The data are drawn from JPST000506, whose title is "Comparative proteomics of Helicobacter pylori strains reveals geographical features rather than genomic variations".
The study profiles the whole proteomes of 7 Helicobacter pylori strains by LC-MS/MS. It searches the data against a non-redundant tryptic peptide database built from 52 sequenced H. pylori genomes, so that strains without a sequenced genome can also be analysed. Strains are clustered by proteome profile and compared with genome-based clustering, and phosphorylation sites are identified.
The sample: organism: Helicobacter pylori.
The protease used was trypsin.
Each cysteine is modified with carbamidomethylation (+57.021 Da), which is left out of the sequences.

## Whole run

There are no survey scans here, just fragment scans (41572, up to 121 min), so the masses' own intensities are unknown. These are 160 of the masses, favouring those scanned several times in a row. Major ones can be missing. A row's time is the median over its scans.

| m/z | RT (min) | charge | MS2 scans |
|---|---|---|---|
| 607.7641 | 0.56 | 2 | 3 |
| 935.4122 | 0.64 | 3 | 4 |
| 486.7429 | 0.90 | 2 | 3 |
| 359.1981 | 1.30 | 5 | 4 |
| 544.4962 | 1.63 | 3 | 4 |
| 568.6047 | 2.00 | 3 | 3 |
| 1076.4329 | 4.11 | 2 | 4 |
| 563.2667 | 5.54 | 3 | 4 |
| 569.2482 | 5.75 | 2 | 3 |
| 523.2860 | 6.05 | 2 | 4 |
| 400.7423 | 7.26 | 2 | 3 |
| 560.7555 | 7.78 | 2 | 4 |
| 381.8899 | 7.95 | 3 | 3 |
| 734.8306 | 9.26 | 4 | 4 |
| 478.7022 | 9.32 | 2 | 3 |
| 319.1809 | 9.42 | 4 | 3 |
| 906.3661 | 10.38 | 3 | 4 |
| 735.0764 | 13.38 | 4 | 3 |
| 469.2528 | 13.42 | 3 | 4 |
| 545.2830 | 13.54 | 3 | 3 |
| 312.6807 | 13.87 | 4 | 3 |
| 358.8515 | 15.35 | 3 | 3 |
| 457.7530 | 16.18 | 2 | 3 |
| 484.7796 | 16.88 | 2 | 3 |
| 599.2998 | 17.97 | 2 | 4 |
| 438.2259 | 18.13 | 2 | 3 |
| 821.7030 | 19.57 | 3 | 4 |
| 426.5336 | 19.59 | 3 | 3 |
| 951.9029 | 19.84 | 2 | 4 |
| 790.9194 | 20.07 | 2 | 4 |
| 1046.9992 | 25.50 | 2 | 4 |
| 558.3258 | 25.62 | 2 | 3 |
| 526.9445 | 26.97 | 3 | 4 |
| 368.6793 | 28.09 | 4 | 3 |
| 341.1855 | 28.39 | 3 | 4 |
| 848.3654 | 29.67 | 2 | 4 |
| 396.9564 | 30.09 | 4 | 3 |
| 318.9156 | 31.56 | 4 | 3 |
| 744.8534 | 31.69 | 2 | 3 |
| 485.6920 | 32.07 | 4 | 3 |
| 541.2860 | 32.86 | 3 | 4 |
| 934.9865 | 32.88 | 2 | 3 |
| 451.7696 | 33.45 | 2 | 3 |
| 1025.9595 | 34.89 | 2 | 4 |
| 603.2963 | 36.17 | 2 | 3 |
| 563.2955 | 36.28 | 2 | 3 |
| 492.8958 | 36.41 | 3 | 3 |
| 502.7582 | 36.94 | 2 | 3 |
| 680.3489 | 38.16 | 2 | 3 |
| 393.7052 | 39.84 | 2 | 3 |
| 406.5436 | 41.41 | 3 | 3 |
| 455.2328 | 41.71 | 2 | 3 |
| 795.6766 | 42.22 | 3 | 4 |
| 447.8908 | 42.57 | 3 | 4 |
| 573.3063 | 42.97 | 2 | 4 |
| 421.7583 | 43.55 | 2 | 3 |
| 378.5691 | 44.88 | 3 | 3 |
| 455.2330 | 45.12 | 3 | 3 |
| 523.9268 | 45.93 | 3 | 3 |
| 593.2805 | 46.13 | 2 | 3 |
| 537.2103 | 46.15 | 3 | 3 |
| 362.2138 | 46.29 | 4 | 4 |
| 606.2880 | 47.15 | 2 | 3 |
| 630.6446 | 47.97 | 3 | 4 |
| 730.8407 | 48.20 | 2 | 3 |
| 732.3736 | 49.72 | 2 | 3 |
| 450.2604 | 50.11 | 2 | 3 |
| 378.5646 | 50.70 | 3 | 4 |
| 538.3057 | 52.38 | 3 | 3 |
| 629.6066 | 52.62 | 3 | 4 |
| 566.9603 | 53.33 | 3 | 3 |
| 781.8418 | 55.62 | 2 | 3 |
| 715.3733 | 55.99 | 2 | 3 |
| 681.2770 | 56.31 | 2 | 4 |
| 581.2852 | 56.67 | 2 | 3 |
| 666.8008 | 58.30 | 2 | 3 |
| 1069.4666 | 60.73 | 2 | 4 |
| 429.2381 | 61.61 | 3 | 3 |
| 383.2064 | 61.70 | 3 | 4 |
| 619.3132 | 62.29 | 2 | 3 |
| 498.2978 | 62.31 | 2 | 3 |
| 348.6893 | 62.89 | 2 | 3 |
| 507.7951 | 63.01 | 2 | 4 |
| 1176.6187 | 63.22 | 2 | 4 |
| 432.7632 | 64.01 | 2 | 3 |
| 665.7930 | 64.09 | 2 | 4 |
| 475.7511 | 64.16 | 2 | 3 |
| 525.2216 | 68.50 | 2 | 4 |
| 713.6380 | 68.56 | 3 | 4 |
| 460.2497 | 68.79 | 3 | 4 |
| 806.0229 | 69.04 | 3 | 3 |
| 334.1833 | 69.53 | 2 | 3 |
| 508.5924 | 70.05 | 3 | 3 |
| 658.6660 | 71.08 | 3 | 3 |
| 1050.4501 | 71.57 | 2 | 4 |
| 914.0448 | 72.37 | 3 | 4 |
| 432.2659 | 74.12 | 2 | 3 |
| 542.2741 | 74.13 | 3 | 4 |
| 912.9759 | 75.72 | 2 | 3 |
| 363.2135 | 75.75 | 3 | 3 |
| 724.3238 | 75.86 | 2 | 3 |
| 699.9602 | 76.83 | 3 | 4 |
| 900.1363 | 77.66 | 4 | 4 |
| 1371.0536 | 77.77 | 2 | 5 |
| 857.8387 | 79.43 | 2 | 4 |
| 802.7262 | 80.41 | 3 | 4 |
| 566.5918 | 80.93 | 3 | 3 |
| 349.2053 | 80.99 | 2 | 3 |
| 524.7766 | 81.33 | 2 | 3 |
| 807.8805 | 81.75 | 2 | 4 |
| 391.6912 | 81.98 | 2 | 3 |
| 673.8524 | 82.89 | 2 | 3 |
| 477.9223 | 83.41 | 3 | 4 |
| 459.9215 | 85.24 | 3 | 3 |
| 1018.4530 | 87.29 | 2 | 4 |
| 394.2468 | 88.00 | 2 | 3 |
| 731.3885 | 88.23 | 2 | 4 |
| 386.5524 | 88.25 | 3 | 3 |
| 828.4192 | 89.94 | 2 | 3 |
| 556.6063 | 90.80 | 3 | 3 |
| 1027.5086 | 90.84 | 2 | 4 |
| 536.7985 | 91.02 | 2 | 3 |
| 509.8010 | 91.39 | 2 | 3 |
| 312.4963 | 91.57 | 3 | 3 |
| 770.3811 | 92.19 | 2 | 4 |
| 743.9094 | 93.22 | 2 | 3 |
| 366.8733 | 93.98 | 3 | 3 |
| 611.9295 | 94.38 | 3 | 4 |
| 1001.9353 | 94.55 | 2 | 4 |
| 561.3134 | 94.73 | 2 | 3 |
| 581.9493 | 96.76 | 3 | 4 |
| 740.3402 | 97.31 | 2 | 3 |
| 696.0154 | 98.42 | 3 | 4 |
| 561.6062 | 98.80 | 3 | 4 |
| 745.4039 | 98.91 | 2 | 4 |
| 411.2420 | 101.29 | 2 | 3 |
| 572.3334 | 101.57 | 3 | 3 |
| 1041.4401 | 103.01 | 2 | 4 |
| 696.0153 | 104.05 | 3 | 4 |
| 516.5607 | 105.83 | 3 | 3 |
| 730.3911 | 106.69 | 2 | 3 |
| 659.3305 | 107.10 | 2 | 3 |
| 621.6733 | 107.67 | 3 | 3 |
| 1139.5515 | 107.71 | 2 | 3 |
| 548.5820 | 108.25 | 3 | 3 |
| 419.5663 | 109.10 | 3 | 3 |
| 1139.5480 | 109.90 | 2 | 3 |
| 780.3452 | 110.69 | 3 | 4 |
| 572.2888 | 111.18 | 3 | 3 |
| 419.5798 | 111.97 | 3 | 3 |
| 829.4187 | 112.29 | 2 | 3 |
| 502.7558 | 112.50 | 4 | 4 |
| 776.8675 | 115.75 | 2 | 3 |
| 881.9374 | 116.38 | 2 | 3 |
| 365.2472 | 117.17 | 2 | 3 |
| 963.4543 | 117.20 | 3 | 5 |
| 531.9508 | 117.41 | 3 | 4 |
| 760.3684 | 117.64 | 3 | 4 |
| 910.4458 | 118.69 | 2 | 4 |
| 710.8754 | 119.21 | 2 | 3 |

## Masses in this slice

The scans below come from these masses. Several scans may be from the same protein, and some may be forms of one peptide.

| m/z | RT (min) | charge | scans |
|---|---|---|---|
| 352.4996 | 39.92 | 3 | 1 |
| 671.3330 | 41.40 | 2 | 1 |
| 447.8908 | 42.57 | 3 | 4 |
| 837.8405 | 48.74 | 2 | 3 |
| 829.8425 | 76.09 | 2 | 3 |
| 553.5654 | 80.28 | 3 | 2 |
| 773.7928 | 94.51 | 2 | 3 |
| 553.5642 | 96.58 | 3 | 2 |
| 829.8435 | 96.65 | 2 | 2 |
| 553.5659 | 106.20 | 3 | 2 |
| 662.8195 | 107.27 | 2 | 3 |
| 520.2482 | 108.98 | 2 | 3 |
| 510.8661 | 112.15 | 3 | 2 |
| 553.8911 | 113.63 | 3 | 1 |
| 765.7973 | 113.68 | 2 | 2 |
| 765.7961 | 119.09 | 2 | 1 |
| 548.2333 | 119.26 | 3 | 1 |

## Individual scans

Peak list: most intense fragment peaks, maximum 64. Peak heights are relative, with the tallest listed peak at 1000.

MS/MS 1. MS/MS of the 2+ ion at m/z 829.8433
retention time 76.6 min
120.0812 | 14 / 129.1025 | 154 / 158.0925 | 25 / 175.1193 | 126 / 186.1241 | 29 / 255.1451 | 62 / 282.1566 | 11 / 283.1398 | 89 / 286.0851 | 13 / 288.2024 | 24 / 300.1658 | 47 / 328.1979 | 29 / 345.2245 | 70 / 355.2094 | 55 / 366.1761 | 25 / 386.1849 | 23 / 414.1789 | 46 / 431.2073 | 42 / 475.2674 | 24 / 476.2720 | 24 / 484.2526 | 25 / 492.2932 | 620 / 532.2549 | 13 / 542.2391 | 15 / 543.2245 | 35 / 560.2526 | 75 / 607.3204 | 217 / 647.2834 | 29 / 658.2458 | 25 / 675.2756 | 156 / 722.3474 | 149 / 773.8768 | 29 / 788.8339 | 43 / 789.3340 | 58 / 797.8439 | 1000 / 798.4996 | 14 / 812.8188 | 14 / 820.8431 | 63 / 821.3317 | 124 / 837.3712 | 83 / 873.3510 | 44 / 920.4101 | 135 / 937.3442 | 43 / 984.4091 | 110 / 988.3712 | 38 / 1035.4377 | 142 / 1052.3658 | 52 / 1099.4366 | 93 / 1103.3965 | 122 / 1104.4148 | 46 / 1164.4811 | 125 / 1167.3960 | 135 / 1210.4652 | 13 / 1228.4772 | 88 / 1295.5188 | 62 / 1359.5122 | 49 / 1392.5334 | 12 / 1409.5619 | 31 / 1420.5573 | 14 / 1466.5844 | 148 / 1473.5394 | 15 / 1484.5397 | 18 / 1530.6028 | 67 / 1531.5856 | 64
Marked peaks: y1 (175.1193), y2 (288.2024), y3 (345.2245), y4 (492.2932), y5 (607.3204), y6 (722.3474), y7 (837.3712), y8 (984.4091), y9 (1099.4366), y10 (1228.4772), y11 (1359.5122), b2 (186.1241), b3 (300.1658), b4 (431.2073), b5 (560.2526), b6 (675.2756), b8 (937.3442), b9 (1052.3658), b10 (1167.3960), y1-NH3 (158.0925), y3-NH3 (328.1979), y4-NH3 (475.2674), y8-CH4SO (920.4101), y9-CH4SO (1035.4377), y10-CH4SO (1164.4811), y10-H2O (1210.4652), y11-CH4SO (1295.5188), y12-CH4SO (1409.5619), y13-CH4SO (1466.5844), b3-H2O (282.1566), b3-NH3 (283.1398), b4-NH3 (414.1789), b5-H2O (542.2391), b5-NH3 (543.2245), b6-NH3 (658.2458), b9-CH4SO (988.3712), b10-CH4SO (1103.3965), a5 (532.2549), a6 (647.2834), parent-CH4SO(2+) (797.8439), parent-H2O(2+) (820.8431), parent-NH3(2+) (821.3317), immonium F (120.0812)
Proposed sequence: KGNMEDM(ox)DDDFGLR - very high

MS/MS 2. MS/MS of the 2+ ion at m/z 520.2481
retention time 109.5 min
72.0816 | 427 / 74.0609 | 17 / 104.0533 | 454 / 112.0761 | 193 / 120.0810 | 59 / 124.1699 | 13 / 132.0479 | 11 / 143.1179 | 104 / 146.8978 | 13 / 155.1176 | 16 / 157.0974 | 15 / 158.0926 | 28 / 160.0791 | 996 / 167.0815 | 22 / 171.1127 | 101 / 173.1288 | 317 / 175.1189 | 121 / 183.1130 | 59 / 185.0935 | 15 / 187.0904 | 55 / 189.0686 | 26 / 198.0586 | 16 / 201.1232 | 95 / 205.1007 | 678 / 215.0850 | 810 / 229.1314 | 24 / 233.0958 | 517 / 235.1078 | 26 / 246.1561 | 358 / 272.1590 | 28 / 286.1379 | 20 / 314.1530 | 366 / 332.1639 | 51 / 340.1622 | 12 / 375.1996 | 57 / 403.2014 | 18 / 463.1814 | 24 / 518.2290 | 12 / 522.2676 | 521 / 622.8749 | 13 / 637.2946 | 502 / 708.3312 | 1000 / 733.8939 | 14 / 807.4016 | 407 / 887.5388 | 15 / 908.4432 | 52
Marked peaks: y1 (175.1189), y2 (246.1561), y3 (375.1996), y4 (522.2676), y5 (637.2946), y6 (708.3312), y7 (807.4016), y8 (908.4432), b2 (233.0958), b3 (332.1639), b4 (403.2014), b5 (518.2290), y1-NH3 (158.0926), y2-NH3 (229.1314), b2-H2O (215.0850), b3-H2O (314.1530), a2 (205.1007), internal VA-CO (143.1179), internal VA (171.1127), internal TV-CO (173.1288), internal TV-H2O (183.1130), internal TV (201.1232), internal TVA (272.1590), internal VAD (286.1379), internal ADFE (463.1814), immonium V (72.0816), immonium T (74.0609), immonium M (104.0533), immonium F (120.0810)
Proposed sequence: MTVADFEAR - very high

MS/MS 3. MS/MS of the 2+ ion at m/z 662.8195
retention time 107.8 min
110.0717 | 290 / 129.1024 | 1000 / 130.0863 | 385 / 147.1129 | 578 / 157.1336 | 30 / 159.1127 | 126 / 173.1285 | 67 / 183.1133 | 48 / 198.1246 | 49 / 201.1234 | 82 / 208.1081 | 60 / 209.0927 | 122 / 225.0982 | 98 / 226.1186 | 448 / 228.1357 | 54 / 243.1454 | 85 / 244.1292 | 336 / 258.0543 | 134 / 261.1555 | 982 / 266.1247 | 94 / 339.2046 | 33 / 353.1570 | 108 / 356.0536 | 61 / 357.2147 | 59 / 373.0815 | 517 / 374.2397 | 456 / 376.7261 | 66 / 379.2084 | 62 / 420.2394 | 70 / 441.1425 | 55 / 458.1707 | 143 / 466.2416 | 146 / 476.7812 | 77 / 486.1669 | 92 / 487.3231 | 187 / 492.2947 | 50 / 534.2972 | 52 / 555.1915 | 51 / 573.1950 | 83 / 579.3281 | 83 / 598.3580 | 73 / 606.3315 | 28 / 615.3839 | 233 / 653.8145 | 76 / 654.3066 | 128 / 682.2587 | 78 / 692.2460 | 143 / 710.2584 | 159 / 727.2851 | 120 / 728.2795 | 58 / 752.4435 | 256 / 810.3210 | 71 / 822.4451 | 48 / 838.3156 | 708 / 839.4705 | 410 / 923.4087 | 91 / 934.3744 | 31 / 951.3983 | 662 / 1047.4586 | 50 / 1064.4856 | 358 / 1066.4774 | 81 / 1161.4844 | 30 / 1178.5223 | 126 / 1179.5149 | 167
Marked peaks: y1 (147.1129), y2 (261.1555), y3 (374.2397), y4 (487.3231), y5 (615.3839), y6 (752.4435), y6(2+) (376.7261), y7 (839.4705), y7(2+) (420.2394), y8(2+) (476.7812), y9(2+) (534.2972), b2 (258.0543), b3 (373.0815), b4 (486.1669), b5 (573.1950), b6 (710.2584), b7 (838.3156), b8 (951.3983), b9 (1064.4856), b10 (1178.5223), y1-H2O (129.1024), y1-NH3 (130.0863), y2-H2O (243.1454), y2-NH3 (244.1292), y3-NH3 (357.2147), y5-NH3 (598.3580), y7-NH3 (822.4451), b3-NH3 (356.0536), b5-H2O (555.1915), b6-H2O (692.2460), b8-NH3 (934.3744), b9-NH3 (1047.4586), b10-NH3 (1161.4844), a4 (458.1707), a6 (682.2587), a7 (810.3210), a8 (923.4087), parent-H2O(2+) (653.8145), parent-NH3(2+) (654.3066), internal LS-CO (173.1285), internal LS-H2O (183.1133), internal LS (201.1234), internal SH (225.0982), internal LN (228.1357), internal HQ (266.1247), internal SHQ (353.1570), internal HQI (379.2084), internal LSHQ (466.2416), internal HQIL (492.2947), immonium H (110.0717)
Proposed sequence: CN(-nh3)DLSHQILNK - high

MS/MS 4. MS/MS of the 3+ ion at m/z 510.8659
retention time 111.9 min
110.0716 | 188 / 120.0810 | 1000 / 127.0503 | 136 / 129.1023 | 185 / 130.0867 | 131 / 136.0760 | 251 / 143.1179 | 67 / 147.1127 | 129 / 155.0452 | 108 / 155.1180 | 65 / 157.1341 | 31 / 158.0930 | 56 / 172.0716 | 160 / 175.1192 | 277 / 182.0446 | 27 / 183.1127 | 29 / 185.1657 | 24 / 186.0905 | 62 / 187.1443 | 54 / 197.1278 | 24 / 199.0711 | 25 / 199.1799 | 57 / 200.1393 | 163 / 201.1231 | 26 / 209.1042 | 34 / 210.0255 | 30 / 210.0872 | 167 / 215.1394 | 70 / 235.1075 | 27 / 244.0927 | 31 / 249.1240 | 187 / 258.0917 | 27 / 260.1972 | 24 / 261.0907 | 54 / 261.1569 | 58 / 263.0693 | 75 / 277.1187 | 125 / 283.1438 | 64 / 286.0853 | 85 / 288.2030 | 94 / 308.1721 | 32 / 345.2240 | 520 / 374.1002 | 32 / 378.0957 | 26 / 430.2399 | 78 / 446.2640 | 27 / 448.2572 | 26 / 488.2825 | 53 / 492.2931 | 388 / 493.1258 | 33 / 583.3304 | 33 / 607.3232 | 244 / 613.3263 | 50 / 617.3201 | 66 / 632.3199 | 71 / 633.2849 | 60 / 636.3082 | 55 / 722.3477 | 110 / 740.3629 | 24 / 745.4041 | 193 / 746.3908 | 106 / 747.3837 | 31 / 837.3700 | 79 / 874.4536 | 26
Against scan 1, the neutral mass is about 128.10 Da lighter. The peaks in common include that scan's y1, y2, y3, y4, y5, y6 and y7. Moved by the same mass: scan 1's b3 to 172.0716 (b2 here).
Marked peaks: y1 (175.1192), y2 (288.2030), y3 (345.2240), y4 (492.2931), y5 (607.3232), y6 (722.3477), y7 (837.3700), b2 (172.0716), y1-NH3 (158.0930), b2-NH3 (155.0452), b3-NH3 (286.0853), internal ME (261.0907), internal DM(ox) (263.0693), internal DM(ox)D (378.0957), internal DM(ox)DD (493.1258), immonium F (120.0810)
Proposed sequence: GNMEDM(ox)DDDFGLR - high; alternatively GNM(ox)EDMDDDFGLR - very low
Same sequence; the site is what is uncertain.

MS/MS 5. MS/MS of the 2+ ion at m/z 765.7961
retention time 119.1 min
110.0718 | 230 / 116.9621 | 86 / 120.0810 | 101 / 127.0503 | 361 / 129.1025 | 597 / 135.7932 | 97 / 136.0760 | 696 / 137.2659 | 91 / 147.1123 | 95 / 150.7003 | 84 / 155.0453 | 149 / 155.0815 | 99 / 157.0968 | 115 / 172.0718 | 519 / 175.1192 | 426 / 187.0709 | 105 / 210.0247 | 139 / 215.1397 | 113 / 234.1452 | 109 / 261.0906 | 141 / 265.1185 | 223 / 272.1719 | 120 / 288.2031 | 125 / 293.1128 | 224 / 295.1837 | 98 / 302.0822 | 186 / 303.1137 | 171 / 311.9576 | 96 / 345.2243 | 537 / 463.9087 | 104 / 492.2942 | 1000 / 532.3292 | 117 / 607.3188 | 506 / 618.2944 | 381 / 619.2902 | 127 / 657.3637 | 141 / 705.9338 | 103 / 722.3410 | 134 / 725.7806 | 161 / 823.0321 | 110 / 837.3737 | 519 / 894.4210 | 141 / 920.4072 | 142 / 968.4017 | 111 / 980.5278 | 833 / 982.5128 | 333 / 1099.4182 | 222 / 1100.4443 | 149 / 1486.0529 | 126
Same neutral mass as scan 4, in a different charge state, but 7 min later. Shared peaks include that scan's b2, y1, y2, y3, y4, y5, y6 and y7.
Marked peaks: y1 (175.1192), y2 (288.2031), y3 (345.2243), y4 (492.2942), y5 (607.3188), y6 (722.3410), y7 (837.3737), b2 (172.0718), b3 (303.1137), y8-CH4SO (920.4072), b2-NH3 (155.0453), immonium F (120.0810)
Proposed sequence: GNMEDM(ox)DDDFGLR - very high

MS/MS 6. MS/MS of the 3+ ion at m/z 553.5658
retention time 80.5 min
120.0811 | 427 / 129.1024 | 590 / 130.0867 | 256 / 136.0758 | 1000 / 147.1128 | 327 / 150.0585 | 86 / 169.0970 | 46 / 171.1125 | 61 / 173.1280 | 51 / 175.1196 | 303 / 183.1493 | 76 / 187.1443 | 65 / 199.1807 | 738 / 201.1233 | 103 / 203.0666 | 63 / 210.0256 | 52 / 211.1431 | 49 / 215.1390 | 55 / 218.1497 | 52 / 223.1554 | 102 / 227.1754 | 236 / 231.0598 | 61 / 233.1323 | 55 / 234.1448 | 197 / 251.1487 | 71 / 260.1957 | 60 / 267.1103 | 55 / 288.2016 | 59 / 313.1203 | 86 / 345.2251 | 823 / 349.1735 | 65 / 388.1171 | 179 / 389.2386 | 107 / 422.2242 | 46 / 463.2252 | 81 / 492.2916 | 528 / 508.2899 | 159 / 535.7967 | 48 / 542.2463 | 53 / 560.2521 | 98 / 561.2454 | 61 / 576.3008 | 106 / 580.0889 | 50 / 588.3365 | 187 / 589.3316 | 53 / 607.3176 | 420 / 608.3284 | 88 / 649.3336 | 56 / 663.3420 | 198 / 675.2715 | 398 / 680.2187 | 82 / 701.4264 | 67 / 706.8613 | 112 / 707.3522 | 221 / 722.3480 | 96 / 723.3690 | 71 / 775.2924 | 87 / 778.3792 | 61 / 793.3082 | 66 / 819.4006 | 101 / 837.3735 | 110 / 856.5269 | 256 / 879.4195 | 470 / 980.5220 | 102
Same neutral mass as scan 1, at another charge, but 4 min later. Shared peaks include that scan's b6, y1, y2, y3, y4, y5, y6 and y7.
Marked peaks: y1 (175.1196), y2 (288.2016), y3 (345.2251), y4 (492.2916), y5 (607.3176), y6 (722.3480), y7 (837.3735), b5 (560.2521), b6 (675.2715), b2-NH3 (169.0970), b5-H2O (542.2463), immonium F (120.0811)
Proposed sequence: KGNMEDM(ox)DDDFGLR - very high

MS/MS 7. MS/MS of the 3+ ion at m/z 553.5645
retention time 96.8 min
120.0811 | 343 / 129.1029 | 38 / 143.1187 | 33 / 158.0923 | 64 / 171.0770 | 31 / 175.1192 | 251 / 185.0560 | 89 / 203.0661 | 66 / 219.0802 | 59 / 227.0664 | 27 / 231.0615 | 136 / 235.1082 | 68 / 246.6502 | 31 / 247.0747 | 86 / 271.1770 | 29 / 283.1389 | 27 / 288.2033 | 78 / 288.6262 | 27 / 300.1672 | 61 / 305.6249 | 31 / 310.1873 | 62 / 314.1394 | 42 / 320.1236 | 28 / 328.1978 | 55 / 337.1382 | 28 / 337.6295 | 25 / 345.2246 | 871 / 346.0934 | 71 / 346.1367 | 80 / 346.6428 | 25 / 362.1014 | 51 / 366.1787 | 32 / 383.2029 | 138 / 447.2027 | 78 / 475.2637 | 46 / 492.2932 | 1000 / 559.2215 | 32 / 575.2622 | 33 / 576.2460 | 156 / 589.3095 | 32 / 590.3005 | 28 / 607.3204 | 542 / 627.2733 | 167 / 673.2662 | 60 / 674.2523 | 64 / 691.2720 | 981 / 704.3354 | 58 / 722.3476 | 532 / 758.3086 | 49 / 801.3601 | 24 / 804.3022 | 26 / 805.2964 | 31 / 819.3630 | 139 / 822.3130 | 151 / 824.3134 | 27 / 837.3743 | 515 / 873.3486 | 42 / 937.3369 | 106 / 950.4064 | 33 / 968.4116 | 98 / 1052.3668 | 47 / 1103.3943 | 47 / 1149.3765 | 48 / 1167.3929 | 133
Same neutral mass as scan 1, at another charge, but 20 min later. A modification may sit on another residue here, which would move the fragments between the two sites. Recurring here: scan 1's b10, y1, y2, y3, y4, y5, y6 and y7.
Marked peaks: y1 (175.1192), y2 (288.2033), y3 (345.2246), y4 (492.2932), y4(2+) (246.6502), y5 (607.3204), y6 (722.3476), y7 (837.3743), y8 (968.4116), b3 (300.1672), b4 (447.2027), b5 (576.2460), b5(2+) (288.6262), b6 (691.2720), b6(2+) (346.1367), b7 (822.3130), b8 (937.3369), b9 (1052.3668), b10 (1167.3929), y1-NH3 (158.0923), y2-NH3 (271.1770), y3-NH3 (328.1978), y4-NH3 (475.2637), y5-H2O (589.3095), y6-H2O (704.3354), y7-H2O (819.3630), y8-H2O (950.4064), b3-NH3 (283.1389), b4-CH4SO (383.2029), b5-NH3 (559.2215), b6-CH4SO (627.2733), b6-H2O (673.2662), b6-NH3 (674.2523), b6-H2O(2+) (337.1382), b6-NH3(2+) (337.6295), b7-H2O (804.3022), b10-CH4SO (1103.3943), b10-H2O (1149.3765), internal DD-CO (203.0661), internal DM-CO (219.0802), internal DD (231.0615), internal DM (247.0747), internal DFG (320.1236), internal DMD (362.1014), immonium F (120.0811)
Proposed sequence: KGNM(ox)EDMDDDFGLR - very high

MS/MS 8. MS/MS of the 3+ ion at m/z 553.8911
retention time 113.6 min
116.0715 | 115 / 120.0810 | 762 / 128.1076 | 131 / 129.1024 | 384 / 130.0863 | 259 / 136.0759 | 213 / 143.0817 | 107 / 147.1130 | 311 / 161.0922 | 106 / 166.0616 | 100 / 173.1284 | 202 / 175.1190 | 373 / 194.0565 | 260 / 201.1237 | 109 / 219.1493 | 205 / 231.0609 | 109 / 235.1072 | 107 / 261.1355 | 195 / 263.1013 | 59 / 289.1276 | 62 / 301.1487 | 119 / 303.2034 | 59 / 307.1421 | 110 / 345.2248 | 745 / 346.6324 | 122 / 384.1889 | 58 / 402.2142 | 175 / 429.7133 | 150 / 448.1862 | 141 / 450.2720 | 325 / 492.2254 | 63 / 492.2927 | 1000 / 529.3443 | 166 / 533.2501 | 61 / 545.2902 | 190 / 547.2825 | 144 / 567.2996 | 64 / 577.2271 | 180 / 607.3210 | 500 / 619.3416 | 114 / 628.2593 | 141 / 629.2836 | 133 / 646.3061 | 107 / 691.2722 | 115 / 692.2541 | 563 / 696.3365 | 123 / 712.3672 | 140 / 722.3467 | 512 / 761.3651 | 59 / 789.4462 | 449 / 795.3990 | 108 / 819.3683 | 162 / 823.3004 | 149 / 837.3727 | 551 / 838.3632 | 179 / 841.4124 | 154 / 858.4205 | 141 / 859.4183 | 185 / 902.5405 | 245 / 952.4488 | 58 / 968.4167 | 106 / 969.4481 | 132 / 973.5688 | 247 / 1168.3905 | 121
Compared with scan 6, the neutral mass is about 0.98 Da heavier. Shared peaks include scan 6's y1, y3, y4, y5, y6 and y7.
Marked peaks: y1 (175.1190), y3 (345.2248), y4 (492.2927), y5 (607.3210), y6 (722.3467), y7 (837.3727), y8 (968.4167), b3 (301.1487), b4 (448.1862), b5 (577.2271), b6 (692.2541), b6(2+) (346.6324), b7 (823.3004), b10 (1168.3905), y7-H2O (819.3683), b4-CH4SO (384.1889), b6-CH4SO (628.2593), internal DD (231.0609), internal DF-CO (235.1072), internal DF (263.1013), immonium F (120.0810)
Proposed sequence: KGN(deam)M(ox)EDMDDDFGLR - very high

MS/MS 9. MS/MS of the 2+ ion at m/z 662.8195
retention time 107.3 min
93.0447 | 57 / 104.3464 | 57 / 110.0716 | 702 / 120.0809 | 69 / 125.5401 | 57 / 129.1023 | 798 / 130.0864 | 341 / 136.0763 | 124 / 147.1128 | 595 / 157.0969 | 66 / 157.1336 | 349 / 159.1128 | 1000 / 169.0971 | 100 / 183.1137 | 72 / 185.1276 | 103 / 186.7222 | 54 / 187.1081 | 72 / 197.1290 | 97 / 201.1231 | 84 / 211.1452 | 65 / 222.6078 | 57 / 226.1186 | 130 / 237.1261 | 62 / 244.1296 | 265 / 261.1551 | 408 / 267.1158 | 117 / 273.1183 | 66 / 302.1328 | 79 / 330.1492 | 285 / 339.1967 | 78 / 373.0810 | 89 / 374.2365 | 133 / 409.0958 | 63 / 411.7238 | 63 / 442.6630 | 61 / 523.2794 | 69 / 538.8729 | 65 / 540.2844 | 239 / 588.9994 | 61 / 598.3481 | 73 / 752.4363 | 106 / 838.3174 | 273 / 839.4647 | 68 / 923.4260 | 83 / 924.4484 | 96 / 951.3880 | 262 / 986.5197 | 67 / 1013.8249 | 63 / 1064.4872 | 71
The same precursor as scan 3. Shared peaks include that scan's b7, b8, b9, y1, y2, y3, y6 and y7.
Marked peaks: y1 (147.1128), y2 (261.1551), y3 (374.2365), y6 (752.4363), y7 (839.4647), b3 (373.0810), b7 (838.3174), b8 (951.3880), b9 (1064.4872), y1-H2O (129.1023), y1-NH3 (130.0864), y2-NH3 (244.1296), y5-NH3 (598.3481), y7-NH3(2+) (411.7238), internal LS-H2O (183.1137), internal LS (201.1231), immonium H (110.0716)
Proposed sequence: CN(-nh3)DLSHQILNK - moderate

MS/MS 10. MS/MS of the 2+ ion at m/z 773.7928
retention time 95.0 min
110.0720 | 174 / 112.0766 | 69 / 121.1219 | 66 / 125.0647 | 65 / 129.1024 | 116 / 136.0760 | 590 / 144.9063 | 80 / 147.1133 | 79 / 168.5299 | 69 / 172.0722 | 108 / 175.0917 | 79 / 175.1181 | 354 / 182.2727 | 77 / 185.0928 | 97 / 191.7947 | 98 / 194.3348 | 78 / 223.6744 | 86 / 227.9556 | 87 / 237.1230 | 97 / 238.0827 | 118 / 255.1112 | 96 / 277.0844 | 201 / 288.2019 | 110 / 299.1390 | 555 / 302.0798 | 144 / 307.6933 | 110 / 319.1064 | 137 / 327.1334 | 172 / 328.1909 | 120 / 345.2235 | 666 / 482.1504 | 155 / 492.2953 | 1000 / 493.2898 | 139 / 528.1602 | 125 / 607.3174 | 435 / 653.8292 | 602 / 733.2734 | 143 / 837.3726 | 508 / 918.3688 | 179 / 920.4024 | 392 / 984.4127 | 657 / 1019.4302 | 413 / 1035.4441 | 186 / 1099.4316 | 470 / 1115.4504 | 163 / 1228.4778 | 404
Compared with scan 5, this peptide measures about 15.99 Da heavier. Recurring here: that scan's b2, y1, y2, y3, y4, y5 and y7. Moved by the same mass: that scan's b3 to 319.1064.
Marked peaks: y1 (175.1181), y2 (288.2019), y3 (345.2235), y4 (492.2953), y5 (607.3174), y7 (837.3726), y8 (984.4127), y9 (1099.4316), y10 (1228.4778), b2 (172.0722), b3 (319.1064), b3-NH3 (302.0798), internal M(ox)E (277.0844)
Proposed sequence: GNM(ox)EDM(ox)DDDFGLR - very high

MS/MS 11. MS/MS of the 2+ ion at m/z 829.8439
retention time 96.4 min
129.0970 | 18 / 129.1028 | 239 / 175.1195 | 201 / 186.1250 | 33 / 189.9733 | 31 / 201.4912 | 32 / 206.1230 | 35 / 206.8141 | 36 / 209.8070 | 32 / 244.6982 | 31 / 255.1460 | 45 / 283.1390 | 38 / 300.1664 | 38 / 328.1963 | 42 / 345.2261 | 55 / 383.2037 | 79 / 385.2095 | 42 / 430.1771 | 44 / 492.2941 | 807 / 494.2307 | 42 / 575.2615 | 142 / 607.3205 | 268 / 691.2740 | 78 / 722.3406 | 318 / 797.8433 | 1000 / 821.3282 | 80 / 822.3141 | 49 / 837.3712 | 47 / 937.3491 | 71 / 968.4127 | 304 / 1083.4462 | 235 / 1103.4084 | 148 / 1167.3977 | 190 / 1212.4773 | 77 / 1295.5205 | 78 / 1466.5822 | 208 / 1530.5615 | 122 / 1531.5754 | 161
Same precursor as scan 1, but 20 min later. A modification may sit on another residue here, which would move the fragments between the two sites. The peaks in common include scan 1's b8, b10, y1, y3, y4, y5, y6 and y7.
Marked peaks: y1 (175.1195), y3 (345.2261), y4 (492.2941), y5 (607.3205), y6 (722.3406), y7 (837.3712), y8 (968.4127), y9 (1083.4462), y10 (1212.4773), b2 (186.1250), b3 (300.1664), b6 (691.2740), b7 (822.3141), b8 (937.3491), b10 (1167.3977), y3-NH3 (328.1963), y11-CH4SO (1295.5205), b3-NH3 (283.1390), b4-CH4SO (383.2037), b4-NH3 (430.1771), b13-H2O (1466.5822), parent-CH4SO(2+) (797.8433), parent-NH3(2+) (821.3282)
Proposed sequence: KGNM(ox)EDMDDDFGLR - very high

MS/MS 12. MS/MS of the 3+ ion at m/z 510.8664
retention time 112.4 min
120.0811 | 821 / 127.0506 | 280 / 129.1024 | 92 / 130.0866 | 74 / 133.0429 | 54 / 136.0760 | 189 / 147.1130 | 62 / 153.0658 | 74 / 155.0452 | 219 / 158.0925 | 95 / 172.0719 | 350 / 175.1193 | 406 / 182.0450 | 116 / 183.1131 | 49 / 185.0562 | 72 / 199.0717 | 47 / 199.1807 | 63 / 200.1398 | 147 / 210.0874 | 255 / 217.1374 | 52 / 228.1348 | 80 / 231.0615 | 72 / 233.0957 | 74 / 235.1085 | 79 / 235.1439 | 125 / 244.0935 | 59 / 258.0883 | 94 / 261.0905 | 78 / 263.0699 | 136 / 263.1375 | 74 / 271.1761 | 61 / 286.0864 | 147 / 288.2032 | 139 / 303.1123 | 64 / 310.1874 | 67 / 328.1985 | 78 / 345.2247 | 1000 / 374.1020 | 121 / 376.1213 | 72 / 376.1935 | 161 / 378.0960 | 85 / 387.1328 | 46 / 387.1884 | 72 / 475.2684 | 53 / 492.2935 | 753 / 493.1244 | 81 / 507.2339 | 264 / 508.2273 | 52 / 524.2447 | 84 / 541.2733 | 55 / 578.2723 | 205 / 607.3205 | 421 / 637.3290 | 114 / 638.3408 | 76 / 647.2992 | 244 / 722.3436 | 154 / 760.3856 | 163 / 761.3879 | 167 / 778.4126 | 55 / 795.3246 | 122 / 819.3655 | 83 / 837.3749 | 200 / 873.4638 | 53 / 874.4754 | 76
The same neutral mass as scan 5, at another charge, but 7 min earlier. The peaks in common include that scan's b3, y1, y2, y3, y4, y5, y6 and y7.
Marked peaks: y1 (175.1193), y2 (288.2032), y3 (345.2247), y4 (492.2935), y5 (607.3205), y6 (722.3436), y7 (837.3749), b2 (172.0719), b3 (303.1123), y1-NH3 (158.0925), y2-NH3 (271.1761), y3-NH3 (328.1985), y4-NH3 (475.2684), y7-H2O (819.3655), b2-NH3 (155.0452), b3-NH3 (286.0864), internal DD (231.0615), internal ME-CO (233.0957), internal ME (261.0905), internal DM(ox) (263.0699), internal DM(ox)D (378.0960), internal DM(ox)DD (493.1244), immonium F (120.0811)
Proposed sequence: GNMEDM(ox)DDDFGLR - very high
Probably mixed in: NLQGGALLINEQEK (3+, m/z 509.61): y1 (147.1130), b2 (228.1348), b6 (541.2733), y5 (647.2992), y6 (760.3856), y7 (873.4638)

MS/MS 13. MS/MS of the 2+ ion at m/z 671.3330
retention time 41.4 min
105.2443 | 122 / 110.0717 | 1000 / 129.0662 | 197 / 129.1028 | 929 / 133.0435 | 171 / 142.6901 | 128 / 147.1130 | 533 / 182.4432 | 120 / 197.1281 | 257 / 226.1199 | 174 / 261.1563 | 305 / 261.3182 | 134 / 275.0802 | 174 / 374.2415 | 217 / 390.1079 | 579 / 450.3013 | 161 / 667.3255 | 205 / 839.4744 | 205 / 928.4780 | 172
Compared with scan 3, the neutral mass is about 17.03 Da heavier. Recurring here: scan 3's y1, y2, y3 and y7. Shifted by that mass: scan 3's b2 to 275.0802, b3 to 390.1079.
Marked peaks: y1 (147.1130), y2 (261.1563), y3 (374.2415), y7 (839.4744), b2 (275.0802), b3 (390.1079), y1-H2O (129.1028), a1 (133.0435), immonium H (110.0717)
Proposed sequence: CNDLSHQILNK - very high

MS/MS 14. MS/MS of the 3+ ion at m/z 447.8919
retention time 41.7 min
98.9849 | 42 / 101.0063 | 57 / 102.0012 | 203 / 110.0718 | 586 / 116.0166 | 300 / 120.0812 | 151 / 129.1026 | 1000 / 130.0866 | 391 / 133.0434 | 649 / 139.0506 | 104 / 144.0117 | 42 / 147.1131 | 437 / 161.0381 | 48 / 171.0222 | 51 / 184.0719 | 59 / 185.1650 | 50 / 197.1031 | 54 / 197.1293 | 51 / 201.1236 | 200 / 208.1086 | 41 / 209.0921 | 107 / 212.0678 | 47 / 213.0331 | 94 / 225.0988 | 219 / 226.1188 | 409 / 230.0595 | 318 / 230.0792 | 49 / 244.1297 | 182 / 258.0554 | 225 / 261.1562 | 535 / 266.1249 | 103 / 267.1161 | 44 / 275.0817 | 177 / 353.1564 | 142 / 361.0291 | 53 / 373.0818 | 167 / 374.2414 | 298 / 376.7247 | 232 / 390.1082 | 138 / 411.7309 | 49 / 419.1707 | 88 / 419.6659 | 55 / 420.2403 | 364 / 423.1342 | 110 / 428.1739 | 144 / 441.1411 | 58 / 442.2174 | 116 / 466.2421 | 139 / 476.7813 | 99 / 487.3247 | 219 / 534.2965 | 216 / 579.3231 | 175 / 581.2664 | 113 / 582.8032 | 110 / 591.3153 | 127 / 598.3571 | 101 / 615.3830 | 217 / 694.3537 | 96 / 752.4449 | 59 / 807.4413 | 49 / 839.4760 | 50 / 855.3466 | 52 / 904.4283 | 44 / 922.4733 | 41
Same neutral mass as scan 13, in a different charge state and at about the same time. Recurring here: that scan's b2, b3, y1, y2, y3 and y7.
Marked peaks: y1 (147.1131), y2 (261.1562), y3 (374.2414), y4 (487.3247), y5 (615.3830), y6 (752.4449), y6(2+) (376.7247), y7 (839.4760), y7(2+) (420.2403), y8(2+) (476.7813), y9(2+) (534.2965), y10(2+) (591.3153), b2 (275.0817), b3 (390.1082), b7 (855.3466), b7(2+) (428.1739), y1-H2O (129.1026), y1-NH3 (130.0866), y2-NH3 (244.1297), y5-NH3 (598.3571), y7-NH3(2+) (411.7309), y10-NH3(2+) (582.8032), b2-NH3 (258.0554), b3-NH3 (373.0818), b7-H2O(2+) (419.1707), b7-NH3(2+) (419.6659), a1 (133.0434), parent-NH3(3+) (442.2174), internal SH-CO (197.1031), internal LS (201.1236), internal SH (225.0988), internal ND (230.0792), internal HQ (266.1249), internal SHQ (353.1564), internal LSHQ (466.2421), immonium H (110.0718)
Proposed sequence: CNDLSHQILNK - very high

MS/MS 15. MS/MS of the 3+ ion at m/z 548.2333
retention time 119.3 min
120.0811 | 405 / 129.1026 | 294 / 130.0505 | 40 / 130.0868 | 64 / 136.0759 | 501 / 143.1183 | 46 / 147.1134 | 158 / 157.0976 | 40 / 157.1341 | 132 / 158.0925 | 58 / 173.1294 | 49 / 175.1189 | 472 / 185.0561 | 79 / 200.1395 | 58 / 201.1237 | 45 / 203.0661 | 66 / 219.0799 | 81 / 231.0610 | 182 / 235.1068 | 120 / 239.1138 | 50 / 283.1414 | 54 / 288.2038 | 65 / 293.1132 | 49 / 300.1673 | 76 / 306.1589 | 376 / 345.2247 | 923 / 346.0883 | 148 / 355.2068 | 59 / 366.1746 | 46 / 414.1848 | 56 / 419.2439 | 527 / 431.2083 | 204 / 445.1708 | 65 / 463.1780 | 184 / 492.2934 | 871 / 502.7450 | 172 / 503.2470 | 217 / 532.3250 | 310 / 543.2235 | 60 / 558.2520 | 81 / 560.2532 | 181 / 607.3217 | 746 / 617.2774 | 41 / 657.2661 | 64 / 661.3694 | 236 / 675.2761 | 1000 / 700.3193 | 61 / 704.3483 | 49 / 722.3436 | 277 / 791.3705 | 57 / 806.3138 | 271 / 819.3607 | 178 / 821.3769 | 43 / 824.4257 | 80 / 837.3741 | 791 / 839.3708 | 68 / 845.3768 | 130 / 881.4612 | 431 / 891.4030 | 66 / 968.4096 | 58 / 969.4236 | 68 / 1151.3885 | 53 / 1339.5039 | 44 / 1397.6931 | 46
Compared with scan 7, this peptide measures about 15.99 Da lighter. Recurring here: scan 7's y1, y2, y3, y4, y5, y6, y7 and y8. Shifted by that mass: that scan's b4 to 431.2083, b5 to 560.2532, b6 to 675.2761, b7 to 806.3138, b10 to 1151.3885.
Marked peaks: y1 (175.1189), y2 (288.2038), y3 (345.2247), y4 (492.2934), y5 (607.3217), y6 (722.3436), y7 (837.3741), y8 (968.4096), b3 (300.1673), b4 (431.2083), b5 (560.2532), b6 (675.2761), b7 (806.3138), b10 (1151.3885), y1-NH3 (158.0925), y7-H2O (819.3607), b3-NH3 (283.1414), b4-NH3 (414.1848), b5-NH3 (543.2235), b6-H2O (657.2661), internal DD-CO (203.0661), internal DD (231.0610), internal DDD (346.0883), immonium F (120.0811)
Proposed sequence: KGNMEDMDDDFGLR - very high

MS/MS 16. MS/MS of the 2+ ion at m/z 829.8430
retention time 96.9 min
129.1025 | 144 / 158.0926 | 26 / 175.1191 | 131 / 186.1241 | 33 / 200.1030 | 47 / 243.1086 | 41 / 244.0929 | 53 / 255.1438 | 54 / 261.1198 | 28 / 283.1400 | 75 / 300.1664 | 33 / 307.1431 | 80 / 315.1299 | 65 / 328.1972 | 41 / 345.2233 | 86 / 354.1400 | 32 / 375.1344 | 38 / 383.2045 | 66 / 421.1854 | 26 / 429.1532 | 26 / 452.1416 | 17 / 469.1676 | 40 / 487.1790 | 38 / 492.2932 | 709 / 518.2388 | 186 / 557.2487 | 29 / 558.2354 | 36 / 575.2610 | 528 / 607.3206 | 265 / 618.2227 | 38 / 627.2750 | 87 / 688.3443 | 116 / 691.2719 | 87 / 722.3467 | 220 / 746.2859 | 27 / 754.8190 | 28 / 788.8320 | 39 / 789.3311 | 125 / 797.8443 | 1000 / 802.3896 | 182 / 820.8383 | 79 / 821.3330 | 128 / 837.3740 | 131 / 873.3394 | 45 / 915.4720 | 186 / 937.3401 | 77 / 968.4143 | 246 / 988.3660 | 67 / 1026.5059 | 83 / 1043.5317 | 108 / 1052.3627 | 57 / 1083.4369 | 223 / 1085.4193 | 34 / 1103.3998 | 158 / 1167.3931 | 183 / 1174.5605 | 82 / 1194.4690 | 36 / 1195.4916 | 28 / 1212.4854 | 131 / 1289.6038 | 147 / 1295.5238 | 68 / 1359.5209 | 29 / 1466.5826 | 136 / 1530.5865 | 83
The same neutral mass as scan 7, at another charge and at about the same time. Shared peaks include that scan's b10, y1, y3, y4, y5, y6, y7 and y8.
Marked peaks: y1 (175.1191), y3 (345.2233), y4 (492.2932), y5 (607.3206), y6 (722.3467), y7 (837.3740), y8 (968.4143), y9 (1083.4369), y10 (1212.4854), y11 (1359.5209), y13 (1530.5865), b2 (186.1241), b3 (300.1664), b6 (691.2719), b8 (937.3401), b9 (1052.3627), b10 (1167.3931), y1-NH3 (158.0926), y3-NH3 (328.1972), y10-H2O (1194.4690), y11-CH4SO (1295.5238), y13-CH4SO (1466.5826), b3-NH3 (283.1400), b4-CH4SO (383.2045), b5-H2O (558.2354), b6-CH4SO (627.2750), b8-CH4SO (873.3394), b9-CH4SO (988.3660), b10-CH4SO (1103.3998), parent-CH4SO(2+) (797.8443), parent-H2O(2+) (820.8383), parent-NH3(2+) (821.3330)
Proposed sequence: KGNM(ox)EDMDDDFGLR - very high

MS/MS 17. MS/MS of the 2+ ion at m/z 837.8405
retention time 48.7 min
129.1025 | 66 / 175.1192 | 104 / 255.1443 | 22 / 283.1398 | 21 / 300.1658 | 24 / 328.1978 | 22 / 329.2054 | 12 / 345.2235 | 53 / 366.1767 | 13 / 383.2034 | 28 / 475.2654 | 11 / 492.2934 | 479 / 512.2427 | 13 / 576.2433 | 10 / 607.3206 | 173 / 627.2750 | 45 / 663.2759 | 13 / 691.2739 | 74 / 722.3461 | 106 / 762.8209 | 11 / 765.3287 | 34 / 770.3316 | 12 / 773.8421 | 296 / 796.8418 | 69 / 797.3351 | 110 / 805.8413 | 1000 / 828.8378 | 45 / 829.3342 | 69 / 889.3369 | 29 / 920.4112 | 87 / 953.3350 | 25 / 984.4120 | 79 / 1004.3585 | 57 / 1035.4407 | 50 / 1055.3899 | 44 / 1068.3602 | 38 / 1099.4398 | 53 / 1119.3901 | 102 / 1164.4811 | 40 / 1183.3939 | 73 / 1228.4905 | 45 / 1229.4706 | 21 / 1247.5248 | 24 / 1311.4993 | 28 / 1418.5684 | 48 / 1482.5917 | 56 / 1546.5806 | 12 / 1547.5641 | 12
Relative to scan 6, the neutral mass is about 15.99 Da heavier. Shared peaks include scan 6's y1, y3, y4, y5 and y6. Moved by the same mass: that scan's b5 to 576.2433, b6 to 691.2739.
Marked peaks: y1 (175.1192), y3 (345.2235), y4 (492.2934), y5 (607.3206), y6 (722.3461), y8 (984.4120), y9 (1099.4398), y10 (1228.4905), y13 (1546.5806), b3 (300.1658), b5 (576.2433), b6 (691.2739), b8 (953.3350), b9 (1068.3602), b10 (1183.3939), y3-NH3 (328.1978), y4-NH3 (475.2654), y8-CH4SO (920.4112), y9-CH4SO (1035.4407), y10-CH4SO (1164.4811), y13-CH4SO (1482.5917), b3-NH3 (283.1398), b4-CH4SO (383.2034), b6-CH4SO (627.2750), b8-CH4SO (889.3369), b9-CH4SO (1004.3585), b10-CH4SO (1119.3901), a6 (663.2759), parent-CH4SO(2+) (805.8413), parent-H2O(2+) (828.8378), parent-NH3(2+) (829.3342)
Proposed sequence: KGNM(ox)EDM(ox)DDDFGLR - very high

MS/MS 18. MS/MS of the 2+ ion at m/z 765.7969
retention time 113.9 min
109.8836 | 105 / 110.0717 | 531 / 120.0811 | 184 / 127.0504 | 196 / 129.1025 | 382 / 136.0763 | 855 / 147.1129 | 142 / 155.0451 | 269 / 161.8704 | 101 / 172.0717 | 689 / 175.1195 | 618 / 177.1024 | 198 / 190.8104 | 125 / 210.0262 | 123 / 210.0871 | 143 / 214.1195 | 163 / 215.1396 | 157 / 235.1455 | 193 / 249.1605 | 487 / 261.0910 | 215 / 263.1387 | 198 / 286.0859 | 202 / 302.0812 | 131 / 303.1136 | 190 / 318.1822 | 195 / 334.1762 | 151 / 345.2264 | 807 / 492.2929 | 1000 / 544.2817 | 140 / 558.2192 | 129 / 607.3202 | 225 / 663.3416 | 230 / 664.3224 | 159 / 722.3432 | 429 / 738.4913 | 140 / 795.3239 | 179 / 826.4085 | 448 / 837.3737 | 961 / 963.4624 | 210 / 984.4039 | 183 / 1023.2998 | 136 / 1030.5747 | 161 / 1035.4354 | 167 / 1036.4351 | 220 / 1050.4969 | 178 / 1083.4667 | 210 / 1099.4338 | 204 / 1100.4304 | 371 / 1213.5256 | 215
The same precursor as scan 5, but 5 min earlier. The peaks in common include that scan's b2, b3, y1, y3, y4, y5, y6 and y7.
Marked peaks: y1 (175.1195), y3 (345.2264), y4 (492.2929), y5 (607.3202), y6 (722.3432), y7 (837.3737), y8 (984.4039), y9 (1099.4338), b2 (172.0717), b3 (303.1136), y9-CH4SO (1035.4354), b2-NH3 (155.0451), b3-NH3 (286.0859), internal ME (261.0910), internal FGL (318.1822), immonium F (120.0811)
Proposed sequence: GNMEDM(ox)DDDFGLR - very high

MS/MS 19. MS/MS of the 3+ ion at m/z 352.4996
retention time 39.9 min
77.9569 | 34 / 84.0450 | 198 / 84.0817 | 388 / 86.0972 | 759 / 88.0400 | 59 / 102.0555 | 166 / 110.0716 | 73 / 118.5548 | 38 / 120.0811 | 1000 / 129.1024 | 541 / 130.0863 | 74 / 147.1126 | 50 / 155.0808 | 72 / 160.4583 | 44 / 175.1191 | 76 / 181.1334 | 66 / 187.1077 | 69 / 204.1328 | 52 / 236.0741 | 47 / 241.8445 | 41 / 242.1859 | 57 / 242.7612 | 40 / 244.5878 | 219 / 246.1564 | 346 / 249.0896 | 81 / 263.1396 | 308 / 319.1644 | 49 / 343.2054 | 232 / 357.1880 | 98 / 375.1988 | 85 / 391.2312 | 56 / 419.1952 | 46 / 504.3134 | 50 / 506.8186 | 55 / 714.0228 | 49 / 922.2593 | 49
Relative to scan 2, this peptide measures about 16.00 Da heavier. Recurring here: that scan's y1, y2 and y3. Moved by the same mass: scan 2's b2 to 249.0896, b4 to 419.1952.
Marked peaks: y1 (175.1191), y2 (246.1564), y3 (375.1988), b2 (249.0896), b4 (419.1952), y3-H2O (357.1880), immonium E-H2O (84.0450), immonium D (88.0400), immonium E (102.0555), immonium F (120.0811)
Proposed sequence: M(ox)TVADFEAR - very high

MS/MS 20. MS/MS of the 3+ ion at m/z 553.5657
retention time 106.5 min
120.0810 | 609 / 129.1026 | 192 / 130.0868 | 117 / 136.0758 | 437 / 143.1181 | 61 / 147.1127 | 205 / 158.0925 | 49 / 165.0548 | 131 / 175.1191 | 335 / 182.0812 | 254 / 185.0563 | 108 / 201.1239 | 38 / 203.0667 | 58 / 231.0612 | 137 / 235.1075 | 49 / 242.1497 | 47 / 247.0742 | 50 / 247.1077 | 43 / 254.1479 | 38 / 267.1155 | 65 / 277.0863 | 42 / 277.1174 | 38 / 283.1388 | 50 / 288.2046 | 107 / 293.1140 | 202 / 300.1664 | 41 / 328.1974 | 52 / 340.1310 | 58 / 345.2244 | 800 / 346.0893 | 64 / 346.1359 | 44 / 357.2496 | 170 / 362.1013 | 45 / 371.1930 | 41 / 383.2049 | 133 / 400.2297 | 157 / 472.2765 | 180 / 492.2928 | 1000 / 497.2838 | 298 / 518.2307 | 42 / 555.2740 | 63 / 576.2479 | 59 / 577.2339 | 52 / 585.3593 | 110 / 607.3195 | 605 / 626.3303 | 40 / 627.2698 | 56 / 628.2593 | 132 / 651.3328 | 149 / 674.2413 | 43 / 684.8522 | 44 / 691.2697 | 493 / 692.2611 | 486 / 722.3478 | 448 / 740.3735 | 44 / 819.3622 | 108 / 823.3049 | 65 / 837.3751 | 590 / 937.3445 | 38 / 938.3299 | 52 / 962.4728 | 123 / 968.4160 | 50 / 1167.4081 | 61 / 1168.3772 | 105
Same precursor as scan 6, but 26 min later. A modification may sit on another residue here, which would move the fragments between the two sites. The peaks in common include scan 6's y1, y2, y3, y4, y5, y6 and y7.
Marked peaks: y1 (175.1191), y2 (288.2046), y3 (345.2244), y4 (492.2928), y5 (607.3195), y6 (722.3478), y7 (837.3751), y8 (968.4160), b3 (300.1664), b5 (576.2479), b6 (691.2697), b6(2+) (346.1359), b8 (937.3445), b10 (1167.4081), y1-NH3 (158.0925), y3-NH3 (328.1974), y7-H2O (819.3622), b3-NH3 (283.1388), b4-CH4SO (383.2049), b6-CH4SO (627.2698), b6-NH3 (674.2413), internal DD-CO (203.0667), internal DD (231.0612), internal DM (247.0742), internal M(ox)E (277.0863), internal DDD (346.0893), internal DMD (362.1013), immonium F (120.0810)
Proposed sequence: KGNM(ox)EDMDDDFGLR - very high

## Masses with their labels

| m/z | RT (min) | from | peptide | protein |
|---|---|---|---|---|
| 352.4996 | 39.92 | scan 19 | M(ox)TVADFEAR | DUF1104 domain-containing protein (A0A7K1P0Q4) |
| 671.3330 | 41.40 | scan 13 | CNDLSHQILNK | Competence protein (A0A024C9F8) |
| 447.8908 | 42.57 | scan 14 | CNDLSHQILNK | Competence protein (A0A024C9F8) |
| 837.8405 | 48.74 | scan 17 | KGNM(ox)EDM(ox)DDDFGLR | DUF1104 domain-containing protein (A0A7K1P0Q4) |
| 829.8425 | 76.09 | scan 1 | KGNMEDM(ox)DDDFGLR | DUF1104 domain-containing protein (A0A7K1P0Q4) |
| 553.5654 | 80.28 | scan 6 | KGNMEDM(ox)DDDFGLR | DUF1104 domain-containing protein (A0A7K1P0Q4) |
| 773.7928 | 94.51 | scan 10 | GNM(ox)EDM(ox)DDDFGLR | DUF1104 domain-containing protein (A0A7K1P0Q4) |
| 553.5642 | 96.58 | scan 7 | KGNM(ox)EDMDDDFGLR | DUF1104 domain-containing protein (A0A7K1P0Q4) |
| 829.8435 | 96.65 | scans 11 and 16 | KGNM(ox)EDMDDDFGLR | DUF1104 domain-containing protein (A0A7K1P0Q4) |
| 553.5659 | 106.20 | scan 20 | KGNM(ox)EDMDDDFGLR | DUF1104 domain-containing protein (A0A7K1P0Q4) |
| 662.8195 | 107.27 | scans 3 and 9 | CN(-nh3)DLSHQILNK | Competence protein (A0A024C9F8) |
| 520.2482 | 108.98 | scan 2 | MTVADFEAR | DUF1104 domain-containing protein (A0A7K1P0Q4) |
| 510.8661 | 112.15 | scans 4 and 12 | GNMEDM(ox)DDDFGLR | DUF1104 domain-containing protein (A0A7K1P0Q4) |
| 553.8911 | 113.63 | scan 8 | KGN(deam)M(ox)EDMDDDFGLR | DUF1104 domain-containing protein (A0A7K1P0Q4) |
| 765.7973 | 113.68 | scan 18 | GNMEDM(ox)DDDFGLR | DUF1104 domain-containing protein (A0A7K1P0Q4) |
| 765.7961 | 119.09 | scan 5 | GNMEDM(ox)DDDFGLR | DUF1104 domain-containing protein (A0A7K1P0Q4) |
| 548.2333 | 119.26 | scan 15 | KGNMEDMDDDFGLR | DUF1104 domain-containing protein (A0A7K1P0Q4) |

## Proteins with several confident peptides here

- Scans 1, 2, 4, 5, 6, 7, 8, 10, 11, 12, 15, 16, 17, 18, 19 and 20: 3 peptides of DUF1104 domain-containing protein (F7218_05370, A0A7K1P0Q4). These scans cover residues 80-88 and 98-111 of its 156 residues.